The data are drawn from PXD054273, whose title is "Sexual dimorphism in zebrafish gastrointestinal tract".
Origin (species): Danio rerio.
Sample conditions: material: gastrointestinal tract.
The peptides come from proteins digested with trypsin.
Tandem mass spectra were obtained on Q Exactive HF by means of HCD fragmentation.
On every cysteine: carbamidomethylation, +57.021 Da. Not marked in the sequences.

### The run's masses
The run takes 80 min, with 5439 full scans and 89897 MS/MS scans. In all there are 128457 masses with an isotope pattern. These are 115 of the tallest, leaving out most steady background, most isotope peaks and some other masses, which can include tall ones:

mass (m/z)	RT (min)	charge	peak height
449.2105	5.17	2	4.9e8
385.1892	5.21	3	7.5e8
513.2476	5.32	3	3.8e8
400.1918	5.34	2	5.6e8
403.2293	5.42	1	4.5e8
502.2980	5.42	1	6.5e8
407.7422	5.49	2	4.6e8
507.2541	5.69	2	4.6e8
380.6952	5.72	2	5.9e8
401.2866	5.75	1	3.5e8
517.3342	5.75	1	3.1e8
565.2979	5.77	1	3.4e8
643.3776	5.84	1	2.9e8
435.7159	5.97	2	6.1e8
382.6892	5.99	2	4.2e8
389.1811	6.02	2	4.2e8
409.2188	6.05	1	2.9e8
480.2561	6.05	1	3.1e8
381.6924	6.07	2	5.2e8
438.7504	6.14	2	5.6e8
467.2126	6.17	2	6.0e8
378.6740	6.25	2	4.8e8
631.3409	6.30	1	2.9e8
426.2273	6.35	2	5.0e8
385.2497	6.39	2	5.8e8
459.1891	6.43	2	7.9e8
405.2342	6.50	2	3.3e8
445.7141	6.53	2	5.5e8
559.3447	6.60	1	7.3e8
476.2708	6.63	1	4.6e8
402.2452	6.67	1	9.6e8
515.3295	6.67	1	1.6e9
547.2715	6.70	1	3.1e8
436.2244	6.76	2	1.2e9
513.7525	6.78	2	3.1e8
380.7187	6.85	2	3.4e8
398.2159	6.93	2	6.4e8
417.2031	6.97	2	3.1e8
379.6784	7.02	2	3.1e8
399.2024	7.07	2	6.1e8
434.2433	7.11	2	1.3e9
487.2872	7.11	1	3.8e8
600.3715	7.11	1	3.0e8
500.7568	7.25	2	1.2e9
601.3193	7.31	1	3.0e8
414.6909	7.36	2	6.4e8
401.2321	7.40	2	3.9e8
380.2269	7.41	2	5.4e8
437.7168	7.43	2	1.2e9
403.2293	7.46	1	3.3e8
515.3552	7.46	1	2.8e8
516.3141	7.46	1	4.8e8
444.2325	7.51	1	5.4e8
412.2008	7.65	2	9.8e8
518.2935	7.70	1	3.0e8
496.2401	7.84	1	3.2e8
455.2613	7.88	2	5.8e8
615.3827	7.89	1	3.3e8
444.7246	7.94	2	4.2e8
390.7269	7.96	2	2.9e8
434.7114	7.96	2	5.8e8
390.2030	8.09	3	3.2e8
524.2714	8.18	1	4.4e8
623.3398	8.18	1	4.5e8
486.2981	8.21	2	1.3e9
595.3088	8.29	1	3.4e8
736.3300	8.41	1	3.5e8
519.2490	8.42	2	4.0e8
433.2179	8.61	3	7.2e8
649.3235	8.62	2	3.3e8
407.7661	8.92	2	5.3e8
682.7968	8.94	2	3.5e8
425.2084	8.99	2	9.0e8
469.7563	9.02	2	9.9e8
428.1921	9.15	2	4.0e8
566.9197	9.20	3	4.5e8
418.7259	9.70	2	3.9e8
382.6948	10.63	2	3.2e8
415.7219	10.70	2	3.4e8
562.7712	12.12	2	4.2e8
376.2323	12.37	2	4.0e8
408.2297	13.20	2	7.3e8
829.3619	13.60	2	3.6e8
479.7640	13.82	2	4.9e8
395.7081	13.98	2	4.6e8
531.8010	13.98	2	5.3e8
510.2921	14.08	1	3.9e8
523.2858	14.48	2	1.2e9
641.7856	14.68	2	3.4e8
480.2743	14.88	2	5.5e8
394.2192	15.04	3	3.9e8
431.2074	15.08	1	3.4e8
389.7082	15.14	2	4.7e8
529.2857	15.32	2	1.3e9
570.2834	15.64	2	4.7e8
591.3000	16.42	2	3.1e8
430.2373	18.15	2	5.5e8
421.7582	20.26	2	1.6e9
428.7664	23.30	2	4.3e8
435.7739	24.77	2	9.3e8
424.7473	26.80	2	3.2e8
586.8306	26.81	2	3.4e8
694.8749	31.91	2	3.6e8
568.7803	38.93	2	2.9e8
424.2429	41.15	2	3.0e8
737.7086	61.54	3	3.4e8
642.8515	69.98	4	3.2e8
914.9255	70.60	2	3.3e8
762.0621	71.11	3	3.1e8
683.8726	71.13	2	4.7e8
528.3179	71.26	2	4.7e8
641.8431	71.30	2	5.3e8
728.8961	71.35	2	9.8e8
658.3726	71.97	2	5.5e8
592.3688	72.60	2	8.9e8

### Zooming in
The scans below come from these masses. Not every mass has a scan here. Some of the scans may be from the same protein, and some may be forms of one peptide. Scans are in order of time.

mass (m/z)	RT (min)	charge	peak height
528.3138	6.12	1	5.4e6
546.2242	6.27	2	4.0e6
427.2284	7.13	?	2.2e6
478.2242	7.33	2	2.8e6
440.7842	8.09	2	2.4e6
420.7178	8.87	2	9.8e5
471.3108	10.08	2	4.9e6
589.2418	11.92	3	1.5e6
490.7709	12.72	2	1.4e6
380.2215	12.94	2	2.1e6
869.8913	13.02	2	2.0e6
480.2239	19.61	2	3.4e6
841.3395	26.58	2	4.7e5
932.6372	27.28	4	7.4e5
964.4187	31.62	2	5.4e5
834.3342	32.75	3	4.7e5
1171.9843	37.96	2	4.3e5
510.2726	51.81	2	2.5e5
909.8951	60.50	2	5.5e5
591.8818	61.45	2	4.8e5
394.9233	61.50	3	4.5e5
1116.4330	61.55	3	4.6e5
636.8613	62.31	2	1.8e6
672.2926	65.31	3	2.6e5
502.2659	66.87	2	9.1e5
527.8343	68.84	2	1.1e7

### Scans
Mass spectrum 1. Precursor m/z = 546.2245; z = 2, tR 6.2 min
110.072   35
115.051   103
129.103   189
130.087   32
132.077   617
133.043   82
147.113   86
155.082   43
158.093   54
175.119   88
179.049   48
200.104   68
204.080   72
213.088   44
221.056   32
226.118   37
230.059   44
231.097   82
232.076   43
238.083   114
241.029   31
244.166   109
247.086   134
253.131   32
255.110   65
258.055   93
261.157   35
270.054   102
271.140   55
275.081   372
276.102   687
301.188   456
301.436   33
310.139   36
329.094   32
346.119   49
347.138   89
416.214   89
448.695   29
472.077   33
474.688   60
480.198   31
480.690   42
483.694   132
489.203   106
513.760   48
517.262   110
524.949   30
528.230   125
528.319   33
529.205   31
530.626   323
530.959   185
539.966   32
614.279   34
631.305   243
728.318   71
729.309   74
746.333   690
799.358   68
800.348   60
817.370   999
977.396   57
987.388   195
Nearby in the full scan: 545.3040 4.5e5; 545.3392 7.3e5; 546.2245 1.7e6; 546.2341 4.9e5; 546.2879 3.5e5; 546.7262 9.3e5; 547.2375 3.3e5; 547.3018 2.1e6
Peak annotations:
- y1-H2O, 129.103
- y1-NH3, 130.087
- immonium C(cam), 133.043
- y1, 147.113
- internal GP, 155.082
- internal CA-CO, 204.080
- internal CA, 232.076
- y2, 244.166
- a2, 247.086
- b2-NH3, 258.055
- b2, 275.081
- y3, 301.188
- b3-NH3, 329.094
- b3, 346.119
- y4, 416.214
- y9-H2O^2, 480.198
- y9-NH3^2, 480.690
- y9^2, 489.203
- y5, 517.262
- y6-NH3, 614.279
- y6, 631.305
- y7-H2O, 728.318
- y7-NH3, 729.309
- y7, 746.333
- y8-H2O, 799.358
- y8-NH3, 800.348
- y8, 817.370
- y9, 977.396
Likeliest peptide: NCADNTDGPK, secure
From: Laminin subunit gamma-1 (lamc1, Q1LVF0)

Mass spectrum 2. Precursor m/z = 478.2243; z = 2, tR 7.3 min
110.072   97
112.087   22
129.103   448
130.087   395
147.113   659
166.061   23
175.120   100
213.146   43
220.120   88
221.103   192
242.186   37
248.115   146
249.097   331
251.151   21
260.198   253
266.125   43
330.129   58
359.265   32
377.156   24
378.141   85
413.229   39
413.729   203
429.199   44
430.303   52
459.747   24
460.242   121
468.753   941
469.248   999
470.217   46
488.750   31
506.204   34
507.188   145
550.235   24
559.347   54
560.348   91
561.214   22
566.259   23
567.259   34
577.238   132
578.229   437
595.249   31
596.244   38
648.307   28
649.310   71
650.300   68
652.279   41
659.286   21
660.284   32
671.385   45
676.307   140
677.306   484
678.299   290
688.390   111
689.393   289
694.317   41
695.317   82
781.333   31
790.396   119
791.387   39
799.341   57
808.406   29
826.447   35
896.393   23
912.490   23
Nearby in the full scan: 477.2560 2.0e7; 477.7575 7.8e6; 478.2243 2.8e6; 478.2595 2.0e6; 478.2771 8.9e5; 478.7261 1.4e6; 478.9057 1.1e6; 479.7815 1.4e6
Peak annotations:
- immonium R-NH3, 112.087
- y1, 175.120
- b5, 652.279
- b6, 781.333
- y6, 799.341
Likeliest peptide: RFSTCER, probable
From: Laminin subunit gamma-1 (lamc1, Q1LVF0)

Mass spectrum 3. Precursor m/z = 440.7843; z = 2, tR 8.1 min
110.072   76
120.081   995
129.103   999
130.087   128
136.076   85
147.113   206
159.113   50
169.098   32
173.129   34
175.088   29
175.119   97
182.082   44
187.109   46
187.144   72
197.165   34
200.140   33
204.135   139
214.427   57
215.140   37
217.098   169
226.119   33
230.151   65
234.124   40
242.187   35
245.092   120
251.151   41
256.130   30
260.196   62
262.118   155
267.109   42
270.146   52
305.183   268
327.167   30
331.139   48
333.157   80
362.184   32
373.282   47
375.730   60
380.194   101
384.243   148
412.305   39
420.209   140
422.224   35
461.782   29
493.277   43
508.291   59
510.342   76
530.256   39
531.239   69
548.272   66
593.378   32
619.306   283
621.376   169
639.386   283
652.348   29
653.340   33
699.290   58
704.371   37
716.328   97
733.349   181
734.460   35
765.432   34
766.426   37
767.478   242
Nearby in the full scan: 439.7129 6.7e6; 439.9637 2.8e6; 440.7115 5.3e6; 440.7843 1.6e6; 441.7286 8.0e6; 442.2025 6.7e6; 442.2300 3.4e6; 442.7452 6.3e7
Peak annotations:
- immonium H, 110.072
- y1-H2O, 129.103
- y1-NH3, 130.087
- y1, 147.113
- b2, 242.187
- y2, 260.196
- internal EHL-H2O, 362.184
- y3, 373.282
- y6-NH3^2, 375.730
- internal EHL, 380.194
- y6^2, 384.243
- internal EHLL, 493.277
- b4, 508.291
- y4, 510.342
- a5, 593.378
- b5, 621.376
- y5, 639.386
- b6, 734.460
- y6, 767.478
Likeliest peptide: IKEHLLK, probable
From: Translation initiation factor eIF2B subunit epsilon (eif2b5, A8WG65)

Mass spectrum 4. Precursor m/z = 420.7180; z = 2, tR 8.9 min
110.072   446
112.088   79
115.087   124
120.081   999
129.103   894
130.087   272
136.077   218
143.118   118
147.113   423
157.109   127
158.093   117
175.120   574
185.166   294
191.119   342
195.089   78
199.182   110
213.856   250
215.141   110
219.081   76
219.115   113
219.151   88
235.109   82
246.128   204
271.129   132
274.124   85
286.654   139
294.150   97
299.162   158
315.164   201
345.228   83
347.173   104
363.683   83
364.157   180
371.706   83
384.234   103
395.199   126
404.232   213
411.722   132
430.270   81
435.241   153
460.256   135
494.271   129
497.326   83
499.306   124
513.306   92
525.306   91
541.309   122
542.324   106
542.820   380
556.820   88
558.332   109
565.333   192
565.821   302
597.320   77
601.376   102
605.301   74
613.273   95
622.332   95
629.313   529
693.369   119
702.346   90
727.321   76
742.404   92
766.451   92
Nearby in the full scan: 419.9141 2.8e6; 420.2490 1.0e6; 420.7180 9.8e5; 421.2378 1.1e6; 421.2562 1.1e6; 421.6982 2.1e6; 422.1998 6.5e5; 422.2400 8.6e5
Peak annotations:
- immonium F, 120.081
- y1-H2O, 129.103
- y1-NH3, 130.087
- y1, 147.113
- a2, 191.119
- b2, 219.115
- y2, 294.150
- b3, 347.173
- y3, 395.199
- prec-H2O^2, 411.722
- y4-CH4SO, 430.270
- y4, 494.271
- y5-CH4SO, 558.332
- y5-NH3, 605.301
- y5, 622.332
- y6, 693.369
Likeliest peptide: FAQVTM[Oxidation]K, secure
From: unspecific monooxygenase (cyp3a65, A0A8M1N818)

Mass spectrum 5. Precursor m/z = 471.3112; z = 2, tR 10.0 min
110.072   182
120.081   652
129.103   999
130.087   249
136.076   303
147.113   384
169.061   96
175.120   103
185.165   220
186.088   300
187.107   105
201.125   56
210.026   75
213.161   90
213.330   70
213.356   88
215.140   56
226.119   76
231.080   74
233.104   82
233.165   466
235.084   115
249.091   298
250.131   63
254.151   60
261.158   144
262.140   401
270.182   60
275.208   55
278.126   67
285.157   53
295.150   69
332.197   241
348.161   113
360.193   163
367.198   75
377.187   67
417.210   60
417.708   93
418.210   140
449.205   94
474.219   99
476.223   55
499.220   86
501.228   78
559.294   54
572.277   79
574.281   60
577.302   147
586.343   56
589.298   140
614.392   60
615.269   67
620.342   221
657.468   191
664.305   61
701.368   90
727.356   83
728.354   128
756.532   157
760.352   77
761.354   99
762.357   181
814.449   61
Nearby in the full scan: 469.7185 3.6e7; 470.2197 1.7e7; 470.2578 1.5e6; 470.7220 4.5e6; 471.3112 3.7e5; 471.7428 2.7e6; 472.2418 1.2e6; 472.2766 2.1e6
Peak annotations:
- y1-H2O, 129.103
- y1-NH3, 130.087
- y1, 147.113
- b2-NH3, 169.061
- b2, 186.088
- y2, 275.208
- b3, 285.157
- y6, 657.468
- y7, 756.532
Likeliest peptide: GQVAVVIKK, probable
From: Sodium-dependent phosphate transport protein 2B (slc34a2b, Q9DDS6)

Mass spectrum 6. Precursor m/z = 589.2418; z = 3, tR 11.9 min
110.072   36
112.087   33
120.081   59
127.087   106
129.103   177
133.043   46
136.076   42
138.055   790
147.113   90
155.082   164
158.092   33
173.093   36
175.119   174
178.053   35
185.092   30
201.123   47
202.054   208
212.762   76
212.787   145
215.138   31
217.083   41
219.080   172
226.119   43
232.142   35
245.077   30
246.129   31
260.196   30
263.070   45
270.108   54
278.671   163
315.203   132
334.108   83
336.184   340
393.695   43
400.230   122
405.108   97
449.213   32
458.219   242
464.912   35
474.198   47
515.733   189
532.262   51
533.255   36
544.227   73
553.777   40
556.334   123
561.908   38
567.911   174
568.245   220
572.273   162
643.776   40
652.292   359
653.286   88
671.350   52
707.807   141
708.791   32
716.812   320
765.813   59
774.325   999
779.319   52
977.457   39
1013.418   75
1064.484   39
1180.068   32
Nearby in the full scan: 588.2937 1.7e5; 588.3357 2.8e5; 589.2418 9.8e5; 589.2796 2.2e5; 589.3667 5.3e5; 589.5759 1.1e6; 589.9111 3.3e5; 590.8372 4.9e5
Peak annotations:
- immonium R-NH3, 112.087
- immonium C(cam), 133.043
- b2-CH4SO, 155.082
- y1-NH3, 158.092
- y1, 175.119
- internal DE-CO, 217.083
- b2, 219.080
- internal PQ, 226.119
- internal DE, 245.077
- internal M[Oxidation]D, 263.070
- b3-CH4SO, 270.108
- y4^2, 278.671
- b3, 334.108
- y5^2, 336.184
- y6^2, 393.695
- y3, 400.230
- internal DEC, 405.108
- y7-H2O^2, 449.213
- y7^2, 458.219
- y8^2, 515.733
- y4, 556.334
- prec-CH4SO^3, 567.911
- prec-CH4SO^3 M+1, 568.245
- y9^2, 572.273
- y10-NH3^2, 643.776
- y10^2, 652.292
- y11-H2O^2, 707.807
- y11^2, 716.812
- y12-NH3^2, 765.813
- y12^2, 774.325
Likeliest peptide: AM[Oxidation]DECIDEDDRPQR, secure
From: Laminin subunit gamma-1 (lamc1, Q1LVF0)

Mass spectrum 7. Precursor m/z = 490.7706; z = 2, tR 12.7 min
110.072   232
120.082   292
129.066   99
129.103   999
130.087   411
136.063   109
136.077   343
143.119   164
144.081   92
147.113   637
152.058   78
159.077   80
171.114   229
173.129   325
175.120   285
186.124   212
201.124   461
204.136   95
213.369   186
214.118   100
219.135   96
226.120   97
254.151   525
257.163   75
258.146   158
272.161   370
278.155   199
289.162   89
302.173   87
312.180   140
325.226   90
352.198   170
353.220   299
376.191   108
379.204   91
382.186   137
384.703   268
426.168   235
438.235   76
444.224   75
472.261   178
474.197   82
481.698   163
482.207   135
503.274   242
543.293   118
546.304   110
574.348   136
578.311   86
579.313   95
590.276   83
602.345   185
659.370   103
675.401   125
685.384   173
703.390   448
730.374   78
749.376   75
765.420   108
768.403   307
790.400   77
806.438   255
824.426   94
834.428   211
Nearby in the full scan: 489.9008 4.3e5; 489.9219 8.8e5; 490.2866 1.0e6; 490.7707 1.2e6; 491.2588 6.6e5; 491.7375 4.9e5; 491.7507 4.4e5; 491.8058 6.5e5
Peak annotations:
- immonium F, 120.082
- y1-H2O, 129.103
- y1-NH3, 130.087
- y1, 147.113
- y2, 278.155
- b6^2, 352.198
- y3, 379.204
- b4, 503.274
- a5, 574.348
- b5, 602.345
- b6-H2O, 685.384
- b6, 703.390
- y7-H2O, 806.438
- y7, 824.426
- b7, 834.428
Likeliest peptide: RFAQVTMK, secure
From: unspecific monooxygenase (cyp3a65, A0A8M1N818)

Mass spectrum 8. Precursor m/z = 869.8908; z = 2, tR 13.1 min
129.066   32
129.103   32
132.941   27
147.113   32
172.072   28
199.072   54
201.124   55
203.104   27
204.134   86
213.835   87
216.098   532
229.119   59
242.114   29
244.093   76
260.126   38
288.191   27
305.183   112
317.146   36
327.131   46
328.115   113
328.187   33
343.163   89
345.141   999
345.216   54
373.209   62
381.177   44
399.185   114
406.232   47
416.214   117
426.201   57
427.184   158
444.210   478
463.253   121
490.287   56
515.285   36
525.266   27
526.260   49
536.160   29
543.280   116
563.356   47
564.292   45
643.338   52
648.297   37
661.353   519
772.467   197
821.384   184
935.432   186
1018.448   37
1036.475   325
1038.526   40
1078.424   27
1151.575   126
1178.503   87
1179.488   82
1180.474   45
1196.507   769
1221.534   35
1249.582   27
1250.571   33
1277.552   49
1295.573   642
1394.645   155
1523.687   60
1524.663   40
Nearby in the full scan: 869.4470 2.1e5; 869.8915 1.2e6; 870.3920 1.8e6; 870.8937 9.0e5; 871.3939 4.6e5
Peak annotations:
- y1-H2O, 129.103
- y1, 147.113
- b2-NH3, 199.072
- internal EV-CO, 201.124
- internal TT, 203.104
- y2, 204.134
- b2, 216.098
- internal EV, 229.119
- internal TGT-H2O, 242.114
- internal NE, 244.093
- internal TGT, 260.126
- y3, 305.183
- a3, 317.146
- b3-H2O, 327.131
- b3-NH3, 328.115
- internal EVV, 328.187
- internal NEV, 343.163
- b3, 345.141
- y4, 406.232
- a4, 416.214
- b4-H2O, 426.201
- b4-NH3, 427.184
- b4, 444.210
- y5, 463.253
- a5, 515.285
- b5-H2O, 525.266
- internal CTNC, 536.160
- b5, 543.280
- y7-H2O, 643.338
- y12^2, 648.297
- y7, 661.353
- y8, 821.384
- y9, 935.432
- y10, 1036.475
- b9, 1078.424
- y11-H2O, 1178.503
- y11-NH3, 1179.488
- y11, 1196.507
- y12, 1295.573
- y13, 1394.645
- y14, 1523.687
Likeliest peptide: TNEVVCTNCPTGTTGK, secure
From: Laminin subunit gamma-1 (lamc1, Q1LVF0)

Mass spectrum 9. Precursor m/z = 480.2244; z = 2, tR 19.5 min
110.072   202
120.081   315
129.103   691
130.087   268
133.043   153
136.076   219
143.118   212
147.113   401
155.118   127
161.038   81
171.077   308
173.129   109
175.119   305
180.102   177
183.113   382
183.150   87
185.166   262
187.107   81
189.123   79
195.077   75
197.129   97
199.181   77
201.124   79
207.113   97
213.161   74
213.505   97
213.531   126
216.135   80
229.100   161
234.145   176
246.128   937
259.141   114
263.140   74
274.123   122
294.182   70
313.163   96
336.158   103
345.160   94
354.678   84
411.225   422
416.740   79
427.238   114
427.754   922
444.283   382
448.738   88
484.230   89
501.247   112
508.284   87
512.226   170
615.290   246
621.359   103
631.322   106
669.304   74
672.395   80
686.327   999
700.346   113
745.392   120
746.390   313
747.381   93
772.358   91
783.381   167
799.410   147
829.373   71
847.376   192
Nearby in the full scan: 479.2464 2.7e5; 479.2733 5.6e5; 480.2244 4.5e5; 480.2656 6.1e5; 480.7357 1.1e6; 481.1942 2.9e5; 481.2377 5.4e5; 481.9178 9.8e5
Peak annotations:
- a1, 133.043
- immonium Y, 136.076
- y1, 175.119
- a2, 246.128
- b2, 274.123
- b3, 345.160
- y3, 501.247
- y4, 615.290
- y5-NH3, 669.304
- y5, 686.327
- y6, 799.410
Likeliest peptide: CLANYYR, probable
From: Laminin subunit gamma-1 (lamc1, Q1LVF0)

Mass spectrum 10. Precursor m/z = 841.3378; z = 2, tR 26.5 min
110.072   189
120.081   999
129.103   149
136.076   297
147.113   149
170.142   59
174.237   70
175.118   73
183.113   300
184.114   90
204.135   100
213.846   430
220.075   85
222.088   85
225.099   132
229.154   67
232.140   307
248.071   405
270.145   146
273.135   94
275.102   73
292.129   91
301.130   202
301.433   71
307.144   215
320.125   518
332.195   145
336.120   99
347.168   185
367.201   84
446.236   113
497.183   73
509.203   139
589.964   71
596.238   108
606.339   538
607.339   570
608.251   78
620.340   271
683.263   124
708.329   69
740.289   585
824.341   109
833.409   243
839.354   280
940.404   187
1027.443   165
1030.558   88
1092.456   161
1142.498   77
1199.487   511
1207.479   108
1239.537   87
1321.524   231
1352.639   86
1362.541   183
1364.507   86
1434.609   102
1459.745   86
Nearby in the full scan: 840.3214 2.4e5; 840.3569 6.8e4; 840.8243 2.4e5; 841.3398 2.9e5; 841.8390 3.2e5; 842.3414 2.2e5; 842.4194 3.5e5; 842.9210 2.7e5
Peak annotations:
- immonium F, 120.081
- y1-H2O, 129.103
- immonium Y, 136.076
- y1, 147.113
- a3, 292.129
- y2, 307.144
- b3, 320.125
- internal YGD, 336.120
- y4, 509.203
- y5, 596.238
- y6, 683.263
- y7, 740.289
- y8, 839.354
- y9, 940.404
- y10, 1027.443
- y12, 1199.487
- y13, 1362.541
Likeliest peptide: DGFYGDSTVGSSSDCK, secure
From: Laminin subunit gamma-1 (lamc1, Q1LVF0)

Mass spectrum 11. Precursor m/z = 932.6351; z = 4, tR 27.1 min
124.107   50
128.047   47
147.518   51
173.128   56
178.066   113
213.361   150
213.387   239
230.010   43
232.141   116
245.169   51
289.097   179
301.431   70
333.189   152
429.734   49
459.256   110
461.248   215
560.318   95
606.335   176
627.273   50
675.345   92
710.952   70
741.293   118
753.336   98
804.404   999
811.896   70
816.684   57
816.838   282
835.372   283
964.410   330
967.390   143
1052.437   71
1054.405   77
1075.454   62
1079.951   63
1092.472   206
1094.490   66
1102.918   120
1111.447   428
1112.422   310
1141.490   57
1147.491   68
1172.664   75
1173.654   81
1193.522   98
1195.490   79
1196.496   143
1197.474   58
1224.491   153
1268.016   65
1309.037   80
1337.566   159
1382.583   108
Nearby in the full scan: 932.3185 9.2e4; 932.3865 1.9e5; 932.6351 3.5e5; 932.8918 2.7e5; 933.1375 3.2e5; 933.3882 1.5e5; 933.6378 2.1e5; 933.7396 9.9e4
Peak annotations:
- y2, 232.141
- b2, 289.097
- y3, 333.189
- y4, 461.248
- y5, 560.318
- y6, 675.345
- b19^3, 741.293
- y14^2, 753.336
- y7, 835.372
- y8, 964.410
- b18^2, 1054.405
- y9-NH3, 1075.454
- y9, 1092.472
- b19-NH3^2, 1102.918
- b19^2, 1111.447
- b10-H2O, 1141.490
- y10, 1193.522
- b21^2, 1195.490
- b24-H2O^2, 1309.037
- y12, 1337.566
Likeliest peptide: CQPGYHSLSEAGCRPCSCNPAGSTQECDVQTGR picked at isotope +1, probable
From: Laminin subunit gamma-1 (lamc1, Q1LVF0)

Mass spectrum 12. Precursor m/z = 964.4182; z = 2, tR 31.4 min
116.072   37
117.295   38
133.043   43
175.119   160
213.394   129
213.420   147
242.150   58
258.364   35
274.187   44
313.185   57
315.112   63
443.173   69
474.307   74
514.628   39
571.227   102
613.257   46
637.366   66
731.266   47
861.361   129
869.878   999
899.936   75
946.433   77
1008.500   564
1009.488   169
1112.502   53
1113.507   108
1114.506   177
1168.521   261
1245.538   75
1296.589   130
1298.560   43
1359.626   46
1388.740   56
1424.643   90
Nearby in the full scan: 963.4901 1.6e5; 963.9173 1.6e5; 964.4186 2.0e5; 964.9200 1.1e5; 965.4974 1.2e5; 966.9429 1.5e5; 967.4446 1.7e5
Peak annotations:
- immonium C(cam), 133.043
- y1, 175.119
- y2, 274.187
- internal PGC, 315.112
- internal PGCQ, 443.173
- y4, 474.307
- internal PGCQQ, 571.227
- y5, 637.366
- internal PGCQQC, 731.266
- y14-NH3^2, 861.361
- y14^2, 869.878
- y8, 1008.500
- y9, 1168.521
- y10, 1296.589
- y11, 1424.643
Likeliest peptide: STPGCQQCPNCYSLVR picked at isotope +1, secure
From: Laminin subunit gamma-1 (lamc1, Q1LVF0)

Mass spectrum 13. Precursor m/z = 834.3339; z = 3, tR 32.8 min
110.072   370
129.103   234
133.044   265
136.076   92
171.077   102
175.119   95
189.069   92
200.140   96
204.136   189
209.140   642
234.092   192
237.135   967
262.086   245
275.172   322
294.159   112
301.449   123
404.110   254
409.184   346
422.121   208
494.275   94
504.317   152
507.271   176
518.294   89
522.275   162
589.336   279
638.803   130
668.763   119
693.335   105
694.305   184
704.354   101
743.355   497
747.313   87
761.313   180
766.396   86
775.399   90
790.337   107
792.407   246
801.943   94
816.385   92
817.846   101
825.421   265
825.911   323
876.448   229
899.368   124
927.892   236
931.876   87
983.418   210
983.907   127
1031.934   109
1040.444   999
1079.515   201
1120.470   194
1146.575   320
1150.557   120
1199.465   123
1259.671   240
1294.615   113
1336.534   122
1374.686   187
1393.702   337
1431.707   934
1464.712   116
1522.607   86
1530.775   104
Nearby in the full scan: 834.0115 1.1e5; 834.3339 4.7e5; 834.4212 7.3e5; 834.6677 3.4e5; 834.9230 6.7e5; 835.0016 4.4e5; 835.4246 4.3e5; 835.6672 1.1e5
Peak annotations:
- immonium H, 110.072
- a1, 133.044
- immonium Y, 136.076
- y1, 175.119
- a2, 234.092
- b2, 262.086
- b3-H2O, 404.110
- b3, 422.121
- y4, 507.271
- y10^2, 668.763
- y18^3, 747.313
- y12^2, 761.313
- y13^2, 817.846
- y14^2, 899.368
- y15^2, 927.892
- y16-NH3^2, 983.418
- y17-NH3^2, 1031.934
- y17^2, 1040.444
- y18^2, 1120.470
- y9, 1199.465
- y10, 1336.534
Likeliest peptide: CTCPQGYLGQHCEQCDQGFR, secure
From: Laminin subunit gamma-1 (lamc1, Q1LVF0)

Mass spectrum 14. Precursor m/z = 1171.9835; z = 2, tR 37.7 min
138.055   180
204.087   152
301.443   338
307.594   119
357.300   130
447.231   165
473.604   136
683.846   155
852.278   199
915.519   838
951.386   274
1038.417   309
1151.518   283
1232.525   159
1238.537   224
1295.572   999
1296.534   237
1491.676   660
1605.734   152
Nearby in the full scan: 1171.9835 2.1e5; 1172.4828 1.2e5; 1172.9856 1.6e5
Peak annotations:
- y4, 447.231
- b7, 852.278
- y8, 951.386
- y9, 1038.417
- y10, 1151.518
- y11, 1238.537
- y12, 1295.572
- y14, 1491.676
- y15, 1605.734
Likeliest peptide: CLSCGCNPVGSLSTQCDNTGR, probable
From: Laminin subunit gamma-1 (lamc1, Q1LVF0)

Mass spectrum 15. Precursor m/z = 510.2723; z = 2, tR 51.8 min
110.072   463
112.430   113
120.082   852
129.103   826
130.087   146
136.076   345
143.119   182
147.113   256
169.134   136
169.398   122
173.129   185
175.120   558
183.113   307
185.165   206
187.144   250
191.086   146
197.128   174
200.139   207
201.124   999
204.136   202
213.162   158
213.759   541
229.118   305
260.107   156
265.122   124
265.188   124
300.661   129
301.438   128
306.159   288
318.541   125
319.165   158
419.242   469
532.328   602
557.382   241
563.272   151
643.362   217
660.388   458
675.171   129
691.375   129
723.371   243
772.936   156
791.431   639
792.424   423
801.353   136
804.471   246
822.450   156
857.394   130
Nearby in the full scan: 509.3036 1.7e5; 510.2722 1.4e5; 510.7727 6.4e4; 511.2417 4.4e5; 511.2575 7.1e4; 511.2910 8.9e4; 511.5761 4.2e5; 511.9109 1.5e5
Peak annotations:
- y1, 175.120
- a2, 201.124
- b2, 229.118
- y2, 306.159
- y3, 419.242
- y4, 532.328
- y5-NH3, 643.362
- y5, 660.388
- y6, 791.431
Likeliest peptide: EVMQILMR, secure
From: Translation initiation factor eIF2B subunit epsilon (eif2b5, A8WG65)

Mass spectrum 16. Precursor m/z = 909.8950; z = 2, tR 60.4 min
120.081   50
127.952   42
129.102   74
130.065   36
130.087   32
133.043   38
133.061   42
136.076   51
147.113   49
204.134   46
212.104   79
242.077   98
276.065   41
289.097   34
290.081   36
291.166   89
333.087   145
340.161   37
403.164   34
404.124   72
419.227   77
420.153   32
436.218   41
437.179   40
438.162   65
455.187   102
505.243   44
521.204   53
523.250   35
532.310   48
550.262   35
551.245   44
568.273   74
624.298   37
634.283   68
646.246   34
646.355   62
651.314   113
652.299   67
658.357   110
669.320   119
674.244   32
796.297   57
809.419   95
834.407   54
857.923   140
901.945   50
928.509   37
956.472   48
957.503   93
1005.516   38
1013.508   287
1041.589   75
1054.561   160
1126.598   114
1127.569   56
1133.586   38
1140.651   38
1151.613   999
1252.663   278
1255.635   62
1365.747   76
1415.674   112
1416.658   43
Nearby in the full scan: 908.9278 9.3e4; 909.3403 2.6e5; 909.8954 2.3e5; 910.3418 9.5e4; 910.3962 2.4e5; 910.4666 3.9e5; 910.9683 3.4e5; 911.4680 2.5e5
Peak annotations:
- immonium F, 120.081
- y1-H2O, 129.102
- y1-NH3, 130.087
- immonium C(cam), 133.043
- immonium Y, 136.076
- y1, 147.113
- y2, 204.134
- b2, 276.065
- internal CGA, 289.097
- y3, 291.166
- b3, 333.087
- internal CEL, 403.164
- b4, 404.124
- y4, 419.227
- y5, 532.310
- y6, 646.355
- y7, 809.419
- y9, 1013.508
- y10, 1126.598
- y11, 1255.635
- y12, 1415.674
Likeliest peptide: DCGACELGFYNLQSGK, secure
From: Laminin subunit gamma-1 (lamc1, Q1LVF0)

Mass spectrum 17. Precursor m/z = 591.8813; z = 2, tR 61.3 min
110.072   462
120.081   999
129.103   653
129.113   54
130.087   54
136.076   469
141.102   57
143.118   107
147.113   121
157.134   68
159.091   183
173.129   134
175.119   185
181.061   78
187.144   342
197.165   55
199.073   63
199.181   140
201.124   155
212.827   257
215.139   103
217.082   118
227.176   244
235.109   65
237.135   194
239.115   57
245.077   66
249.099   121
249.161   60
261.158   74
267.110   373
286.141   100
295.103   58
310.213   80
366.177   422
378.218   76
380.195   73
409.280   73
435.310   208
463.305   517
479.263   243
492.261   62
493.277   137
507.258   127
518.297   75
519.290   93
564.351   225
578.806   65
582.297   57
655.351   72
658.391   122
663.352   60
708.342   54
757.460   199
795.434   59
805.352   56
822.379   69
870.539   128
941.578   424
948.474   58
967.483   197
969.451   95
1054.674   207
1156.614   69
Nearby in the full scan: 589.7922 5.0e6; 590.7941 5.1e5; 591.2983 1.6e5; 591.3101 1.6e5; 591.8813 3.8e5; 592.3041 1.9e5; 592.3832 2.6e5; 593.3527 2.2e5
Peak annotations:
- immonium R, 129.113
- y1, 175.119
- b4-NH3, 409.280
- y5, 658.391
- y6, 757.460
- y7, 870.539
- y8, 941.578
- y9, 1054.674
Likeliest peptide: KLAIVEILQR, probable
From: unspecific monooxygenase (cyp3a65, A0A8M1N818)

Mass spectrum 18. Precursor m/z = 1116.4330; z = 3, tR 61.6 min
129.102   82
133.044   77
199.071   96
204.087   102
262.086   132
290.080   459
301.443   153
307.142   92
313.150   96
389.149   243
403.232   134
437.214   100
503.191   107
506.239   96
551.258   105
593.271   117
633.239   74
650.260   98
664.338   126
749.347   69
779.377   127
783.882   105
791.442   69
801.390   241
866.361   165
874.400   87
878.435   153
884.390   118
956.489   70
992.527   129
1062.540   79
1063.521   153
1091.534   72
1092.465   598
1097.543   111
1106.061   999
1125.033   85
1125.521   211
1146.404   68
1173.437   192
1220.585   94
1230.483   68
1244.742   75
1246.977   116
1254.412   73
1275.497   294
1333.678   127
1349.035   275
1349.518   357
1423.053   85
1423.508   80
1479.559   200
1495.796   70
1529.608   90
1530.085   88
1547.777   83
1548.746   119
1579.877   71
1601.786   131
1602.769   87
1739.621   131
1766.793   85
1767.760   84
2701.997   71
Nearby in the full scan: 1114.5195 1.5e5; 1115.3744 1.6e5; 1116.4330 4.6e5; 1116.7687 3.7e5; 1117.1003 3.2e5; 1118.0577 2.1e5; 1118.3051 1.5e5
Peak annotations:
- y1-H2O, 129.102
- a1, 133.044
- a2, 262.086
- b2, 290.080
- y2, 307.142
- b3, 389.149
- b4, 503.191
- y4, 506.239
- y5, 593.271
- b5-NH3, 633.239
- b5, 650.260
- y8, 866.361
- y10, 1092.465
- y21^2, 1173.437
- y22^2, 1246.977
- y23^2, 1275.497
- y24^2, 1349.035
- y12-H2O, 1349.518
- b13, 1479.559
- y15, 1739.621
Likeliest peptide: CEVNFFGFSSSGCKPCDCDPEGSESAQCK picked at isotope +1, secure
From: Laminin subunit gamma-1 (lamc1, Q1LVF0)

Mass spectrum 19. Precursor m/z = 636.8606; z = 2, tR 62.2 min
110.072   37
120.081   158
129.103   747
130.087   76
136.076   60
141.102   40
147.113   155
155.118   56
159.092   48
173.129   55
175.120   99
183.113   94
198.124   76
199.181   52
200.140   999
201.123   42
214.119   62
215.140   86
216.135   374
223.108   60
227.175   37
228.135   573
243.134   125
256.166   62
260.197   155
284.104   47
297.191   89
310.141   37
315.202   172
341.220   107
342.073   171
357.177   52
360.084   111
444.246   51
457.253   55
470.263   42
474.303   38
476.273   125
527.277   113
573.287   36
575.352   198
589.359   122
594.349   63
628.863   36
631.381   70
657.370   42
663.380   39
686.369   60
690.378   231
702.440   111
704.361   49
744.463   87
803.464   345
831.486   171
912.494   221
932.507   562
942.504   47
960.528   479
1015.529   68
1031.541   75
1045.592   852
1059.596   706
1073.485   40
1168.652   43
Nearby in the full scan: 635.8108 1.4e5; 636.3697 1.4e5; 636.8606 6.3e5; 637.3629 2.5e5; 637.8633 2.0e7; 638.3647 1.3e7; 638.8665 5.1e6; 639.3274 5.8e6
Peak annotations:
- y1, 175.120
- a2, 200.140
- b2, 228.135
- b3, 341.220
- b4, 470.263
- y4, 474.303
- y5, 575.352
- y6, 690.378
- y7, 803.464
- y8, 932.507
- y9, 1045.592
Likeliest peptide: NIIELDTSVIR, secure
From: Sodium-dependent phosphate transport protein 2B (slc34a2b, Q9DDS6)

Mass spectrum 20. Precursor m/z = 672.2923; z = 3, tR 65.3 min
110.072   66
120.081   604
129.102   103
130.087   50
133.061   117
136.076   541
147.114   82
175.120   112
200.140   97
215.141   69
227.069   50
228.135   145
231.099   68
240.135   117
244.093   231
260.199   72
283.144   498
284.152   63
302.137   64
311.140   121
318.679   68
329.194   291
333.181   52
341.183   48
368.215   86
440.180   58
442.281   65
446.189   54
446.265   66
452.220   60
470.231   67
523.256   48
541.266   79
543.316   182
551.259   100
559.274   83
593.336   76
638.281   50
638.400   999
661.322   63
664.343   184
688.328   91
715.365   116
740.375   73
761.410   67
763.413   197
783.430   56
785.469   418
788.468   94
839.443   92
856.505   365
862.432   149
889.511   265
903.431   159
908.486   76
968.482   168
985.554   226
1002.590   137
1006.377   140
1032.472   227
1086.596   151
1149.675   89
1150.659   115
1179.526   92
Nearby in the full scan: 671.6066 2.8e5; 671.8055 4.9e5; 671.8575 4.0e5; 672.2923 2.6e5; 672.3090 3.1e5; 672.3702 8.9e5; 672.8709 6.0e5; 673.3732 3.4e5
Peak annotations:
- immonium F, 120.081
- y1-H2O, 129.102
- y1-NH3, 130.087
- y1, 147.114
- y3, 333.181
- b3, 446.189
- y4, 446.265
- b4-H2O, 541.266
- y5, 543.316
- b4, 559.274
- y7, 715.365
- y8, 862.432
- b8, 1006.377
Likeliest peptide: RCELCDDGFFGDPLGEK, secure
From: Laminin subunit gamma-1 (lamc1, Q1LVF0)
Further peaks fit a co-eluting peptide: GSLTEAFPVLPGR, charge 2, m/z 672.37; its peaks: y1 175.120, y3 329.194, y4 442.281, y6 638.400, y7 785.469, y8 856.505, y9 985.554, y10 1086.596

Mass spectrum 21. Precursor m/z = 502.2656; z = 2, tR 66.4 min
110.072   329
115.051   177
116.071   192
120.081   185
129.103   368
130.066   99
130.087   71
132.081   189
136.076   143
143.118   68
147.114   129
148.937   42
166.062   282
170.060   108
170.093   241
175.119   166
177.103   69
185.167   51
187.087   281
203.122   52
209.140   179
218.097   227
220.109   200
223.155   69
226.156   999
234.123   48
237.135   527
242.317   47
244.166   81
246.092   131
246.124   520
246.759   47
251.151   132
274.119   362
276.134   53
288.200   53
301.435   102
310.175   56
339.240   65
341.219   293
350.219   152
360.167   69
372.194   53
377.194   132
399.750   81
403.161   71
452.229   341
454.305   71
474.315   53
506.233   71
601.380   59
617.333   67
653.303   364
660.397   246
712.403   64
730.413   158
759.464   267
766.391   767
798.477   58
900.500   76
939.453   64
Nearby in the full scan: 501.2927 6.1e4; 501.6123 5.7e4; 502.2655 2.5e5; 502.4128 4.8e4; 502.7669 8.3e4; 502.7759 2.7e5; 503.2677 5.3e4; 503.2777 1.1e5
Peak annotations:
- y1, 116.071
- immonium F, 120.081
- y2-H2O, 226.156
- y2, 244.166
- a2, 246.124
- b2, 274.119
- y3, 341.219
- b3, 403.161
- y4, 454.305
- y5, 601.380
- y6-H2O, 712.403
- y6, 730.413
Likeliest peptide: SWEFLPKP, secure
From: Sodium-dependent phosphate transport protein 2B (slc34a2b, Q9DDS6)

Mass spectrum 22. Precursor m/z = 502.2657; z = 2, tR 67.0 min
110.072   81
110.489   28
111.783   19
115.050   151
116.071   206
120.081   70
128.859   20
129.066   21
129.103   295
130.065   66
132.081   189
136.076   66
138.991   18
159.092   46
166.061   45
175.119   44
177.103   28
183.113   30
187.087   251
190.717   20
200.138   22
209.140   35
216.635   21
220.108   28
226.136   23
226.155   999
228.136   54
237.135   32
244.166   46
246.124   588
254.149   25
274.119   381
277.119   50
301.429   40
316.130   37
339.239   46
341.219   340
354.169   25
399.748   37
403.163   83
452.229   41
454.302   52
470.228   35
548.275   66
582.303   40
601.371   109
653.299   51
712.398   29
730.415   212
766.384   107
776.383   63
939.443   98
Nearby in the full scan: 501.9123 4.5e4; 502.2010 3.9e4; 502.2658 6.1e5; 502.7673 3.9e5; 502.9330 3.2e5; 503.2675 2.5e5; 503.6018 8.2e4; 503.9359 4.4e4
The same precursor as scan 21. Recurring here: scan 21's b2, b3, y1, y2, y3, y4, y5 and y6.
Peak annotations:
- y1, 116.071
- immonium F, 120.081
- immonium W, 159.092
- y2-H2O, 226.155
- y2, 244.166
- a2, 246.124
- b2, 274.119
- internal LPK, 339.239
- y3, 341.219
- b3, 403.163
- y4, 454.302
- y5, 601.371
- y6-H2O, 712.398
- y6, 730.415
Likeliest peptide: SWEFLPKP, secure
From: Sodium-dependent phosphate transport protein 2B (slc34a2b, Q9DDS6)

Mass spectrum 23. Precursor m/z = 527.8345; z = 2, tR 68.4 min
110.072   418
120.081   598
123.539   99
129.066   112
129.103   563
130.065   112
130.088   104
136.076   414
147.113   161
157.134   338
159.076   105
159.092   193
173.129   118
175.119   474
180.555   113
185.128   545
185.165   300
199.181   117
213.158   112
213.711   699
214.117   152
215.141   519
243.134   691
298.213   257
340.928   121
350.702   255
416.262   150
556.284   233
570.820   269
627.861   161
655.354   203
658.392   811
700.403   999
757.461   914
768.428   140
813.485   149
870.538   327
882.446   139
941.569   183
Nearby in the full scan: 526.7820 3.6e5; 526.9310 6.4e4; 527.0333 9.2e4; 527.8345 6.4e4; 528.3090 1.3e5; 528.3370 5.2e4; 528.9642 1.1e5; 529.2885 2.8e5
Against scan 17, this peptide measures about 128.09 Da lighter. Recurring here: scan 17's y1, y5, y6, y7 and y8.
Peak annotations:
- a2, 157.134
- y1, 175.119
- b2, 185.128
- b3, 298.213
- y3, 416.262
- y5, 658.392
- y6, 757.461
- y7, 870.538
- y8, 941.569
Likeliest peptide: LAIVEILQR, secure
From: unspecific monooxygenase (cyp3a65, A0A8M1N818)

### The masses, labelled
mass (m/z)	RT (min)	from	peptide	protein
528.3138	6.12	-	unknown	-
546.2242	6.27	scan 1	NCADNTDGPK	lamc1
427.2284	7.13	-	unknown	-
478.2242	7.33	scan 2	RFSTCER	lamc1
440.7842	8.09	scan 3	IKEHLLK	eif2b5
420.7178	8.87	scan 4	FAQVTM[Oxidation]K	cyp3a65
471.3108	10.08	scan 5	GQVAVVIKK	slc34a2b
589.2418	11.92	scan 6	AM[Oxidation]DECIDEDDRPQR	lamc1
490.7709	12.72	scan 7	RFAQVTMK	cyp3a65
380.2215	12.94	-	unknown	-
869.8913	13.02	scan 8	TNEVVCTNCPTGTTGK	lamc1
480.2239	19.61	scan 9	CLANYYR	lamc1
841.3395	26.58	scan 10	DGFYGDSTVGSSSDCK	lamc1
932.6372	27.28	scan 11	CQPGYHSLSEAGCRPCSCNPAGSTQECDVQTGR picked at isotope +1	lamc1
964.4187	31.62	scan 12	STPGCQQCPNCYSLVR picked at isotope +1	lamc1
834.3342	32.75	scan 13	CTCPQGYLGQHCEQCDQGFR	lamc1
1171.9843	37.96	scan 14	CLSCGCNPVGSLSTQCDNTGR	lamc1
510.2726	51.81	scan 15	EVMQILMR	eif2b5
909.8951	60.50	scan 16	DCGACELGFYNLQSGK	lamc1
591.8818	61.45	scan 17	KLAIVEILQR	cyp3a65
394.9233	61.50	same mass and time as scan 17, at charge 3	KLAIVEILQR	cyp3a65
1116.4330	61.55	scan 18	CEVNFFGFSSSGCKPCDCDPEGSESAQCK picked at isotope +1	lamc1
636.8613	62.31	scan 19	NIIELDTSVIR	slc34a2b
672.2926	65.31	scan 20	RCELCDDGFFGDPLGEK	lamc1
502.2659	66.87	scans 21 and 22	SWEFLPKP	slc34a2b
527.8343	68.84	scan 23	LAIVEILQR	cyp3a65

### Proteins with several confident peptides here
- Scans 1, 2, 6, 8, 9, 10, 11, 12, 13, 14, 16, 18 and 20: 13 peptides of Laminin subunit gamma-1 (lamc1, Q1LVF0). These scans cover residues 20-33, 353-362, 366-372, 379-399, 414-446, 674-693, 701-707, 740-755, 771-803, 899-914, 952-980 and 1008-1023 of its 1593 residues.
- Scans 3 and 15: 2 peptides of Translation initiation factor eIF2B subunit epsilon (eif2b5, A8WG65). These scans cover residues 84-90 and 574-581 of its 703 residues.
- Scans 4, 7, 17 and 23: 4 peptides of unspecific monooxygenase (cyp3a65, A0A8M1N818). These scans cover residues 452-468 of its 517 residues.
- Scans 5, 19, 21 and 22: 3 peptides of Sodium-dependent phosphate transport protein 2B (slc34a2b, Q9DDS6). These scans cover residues 255-265, 374-382 and 570-577 of its 642 residues.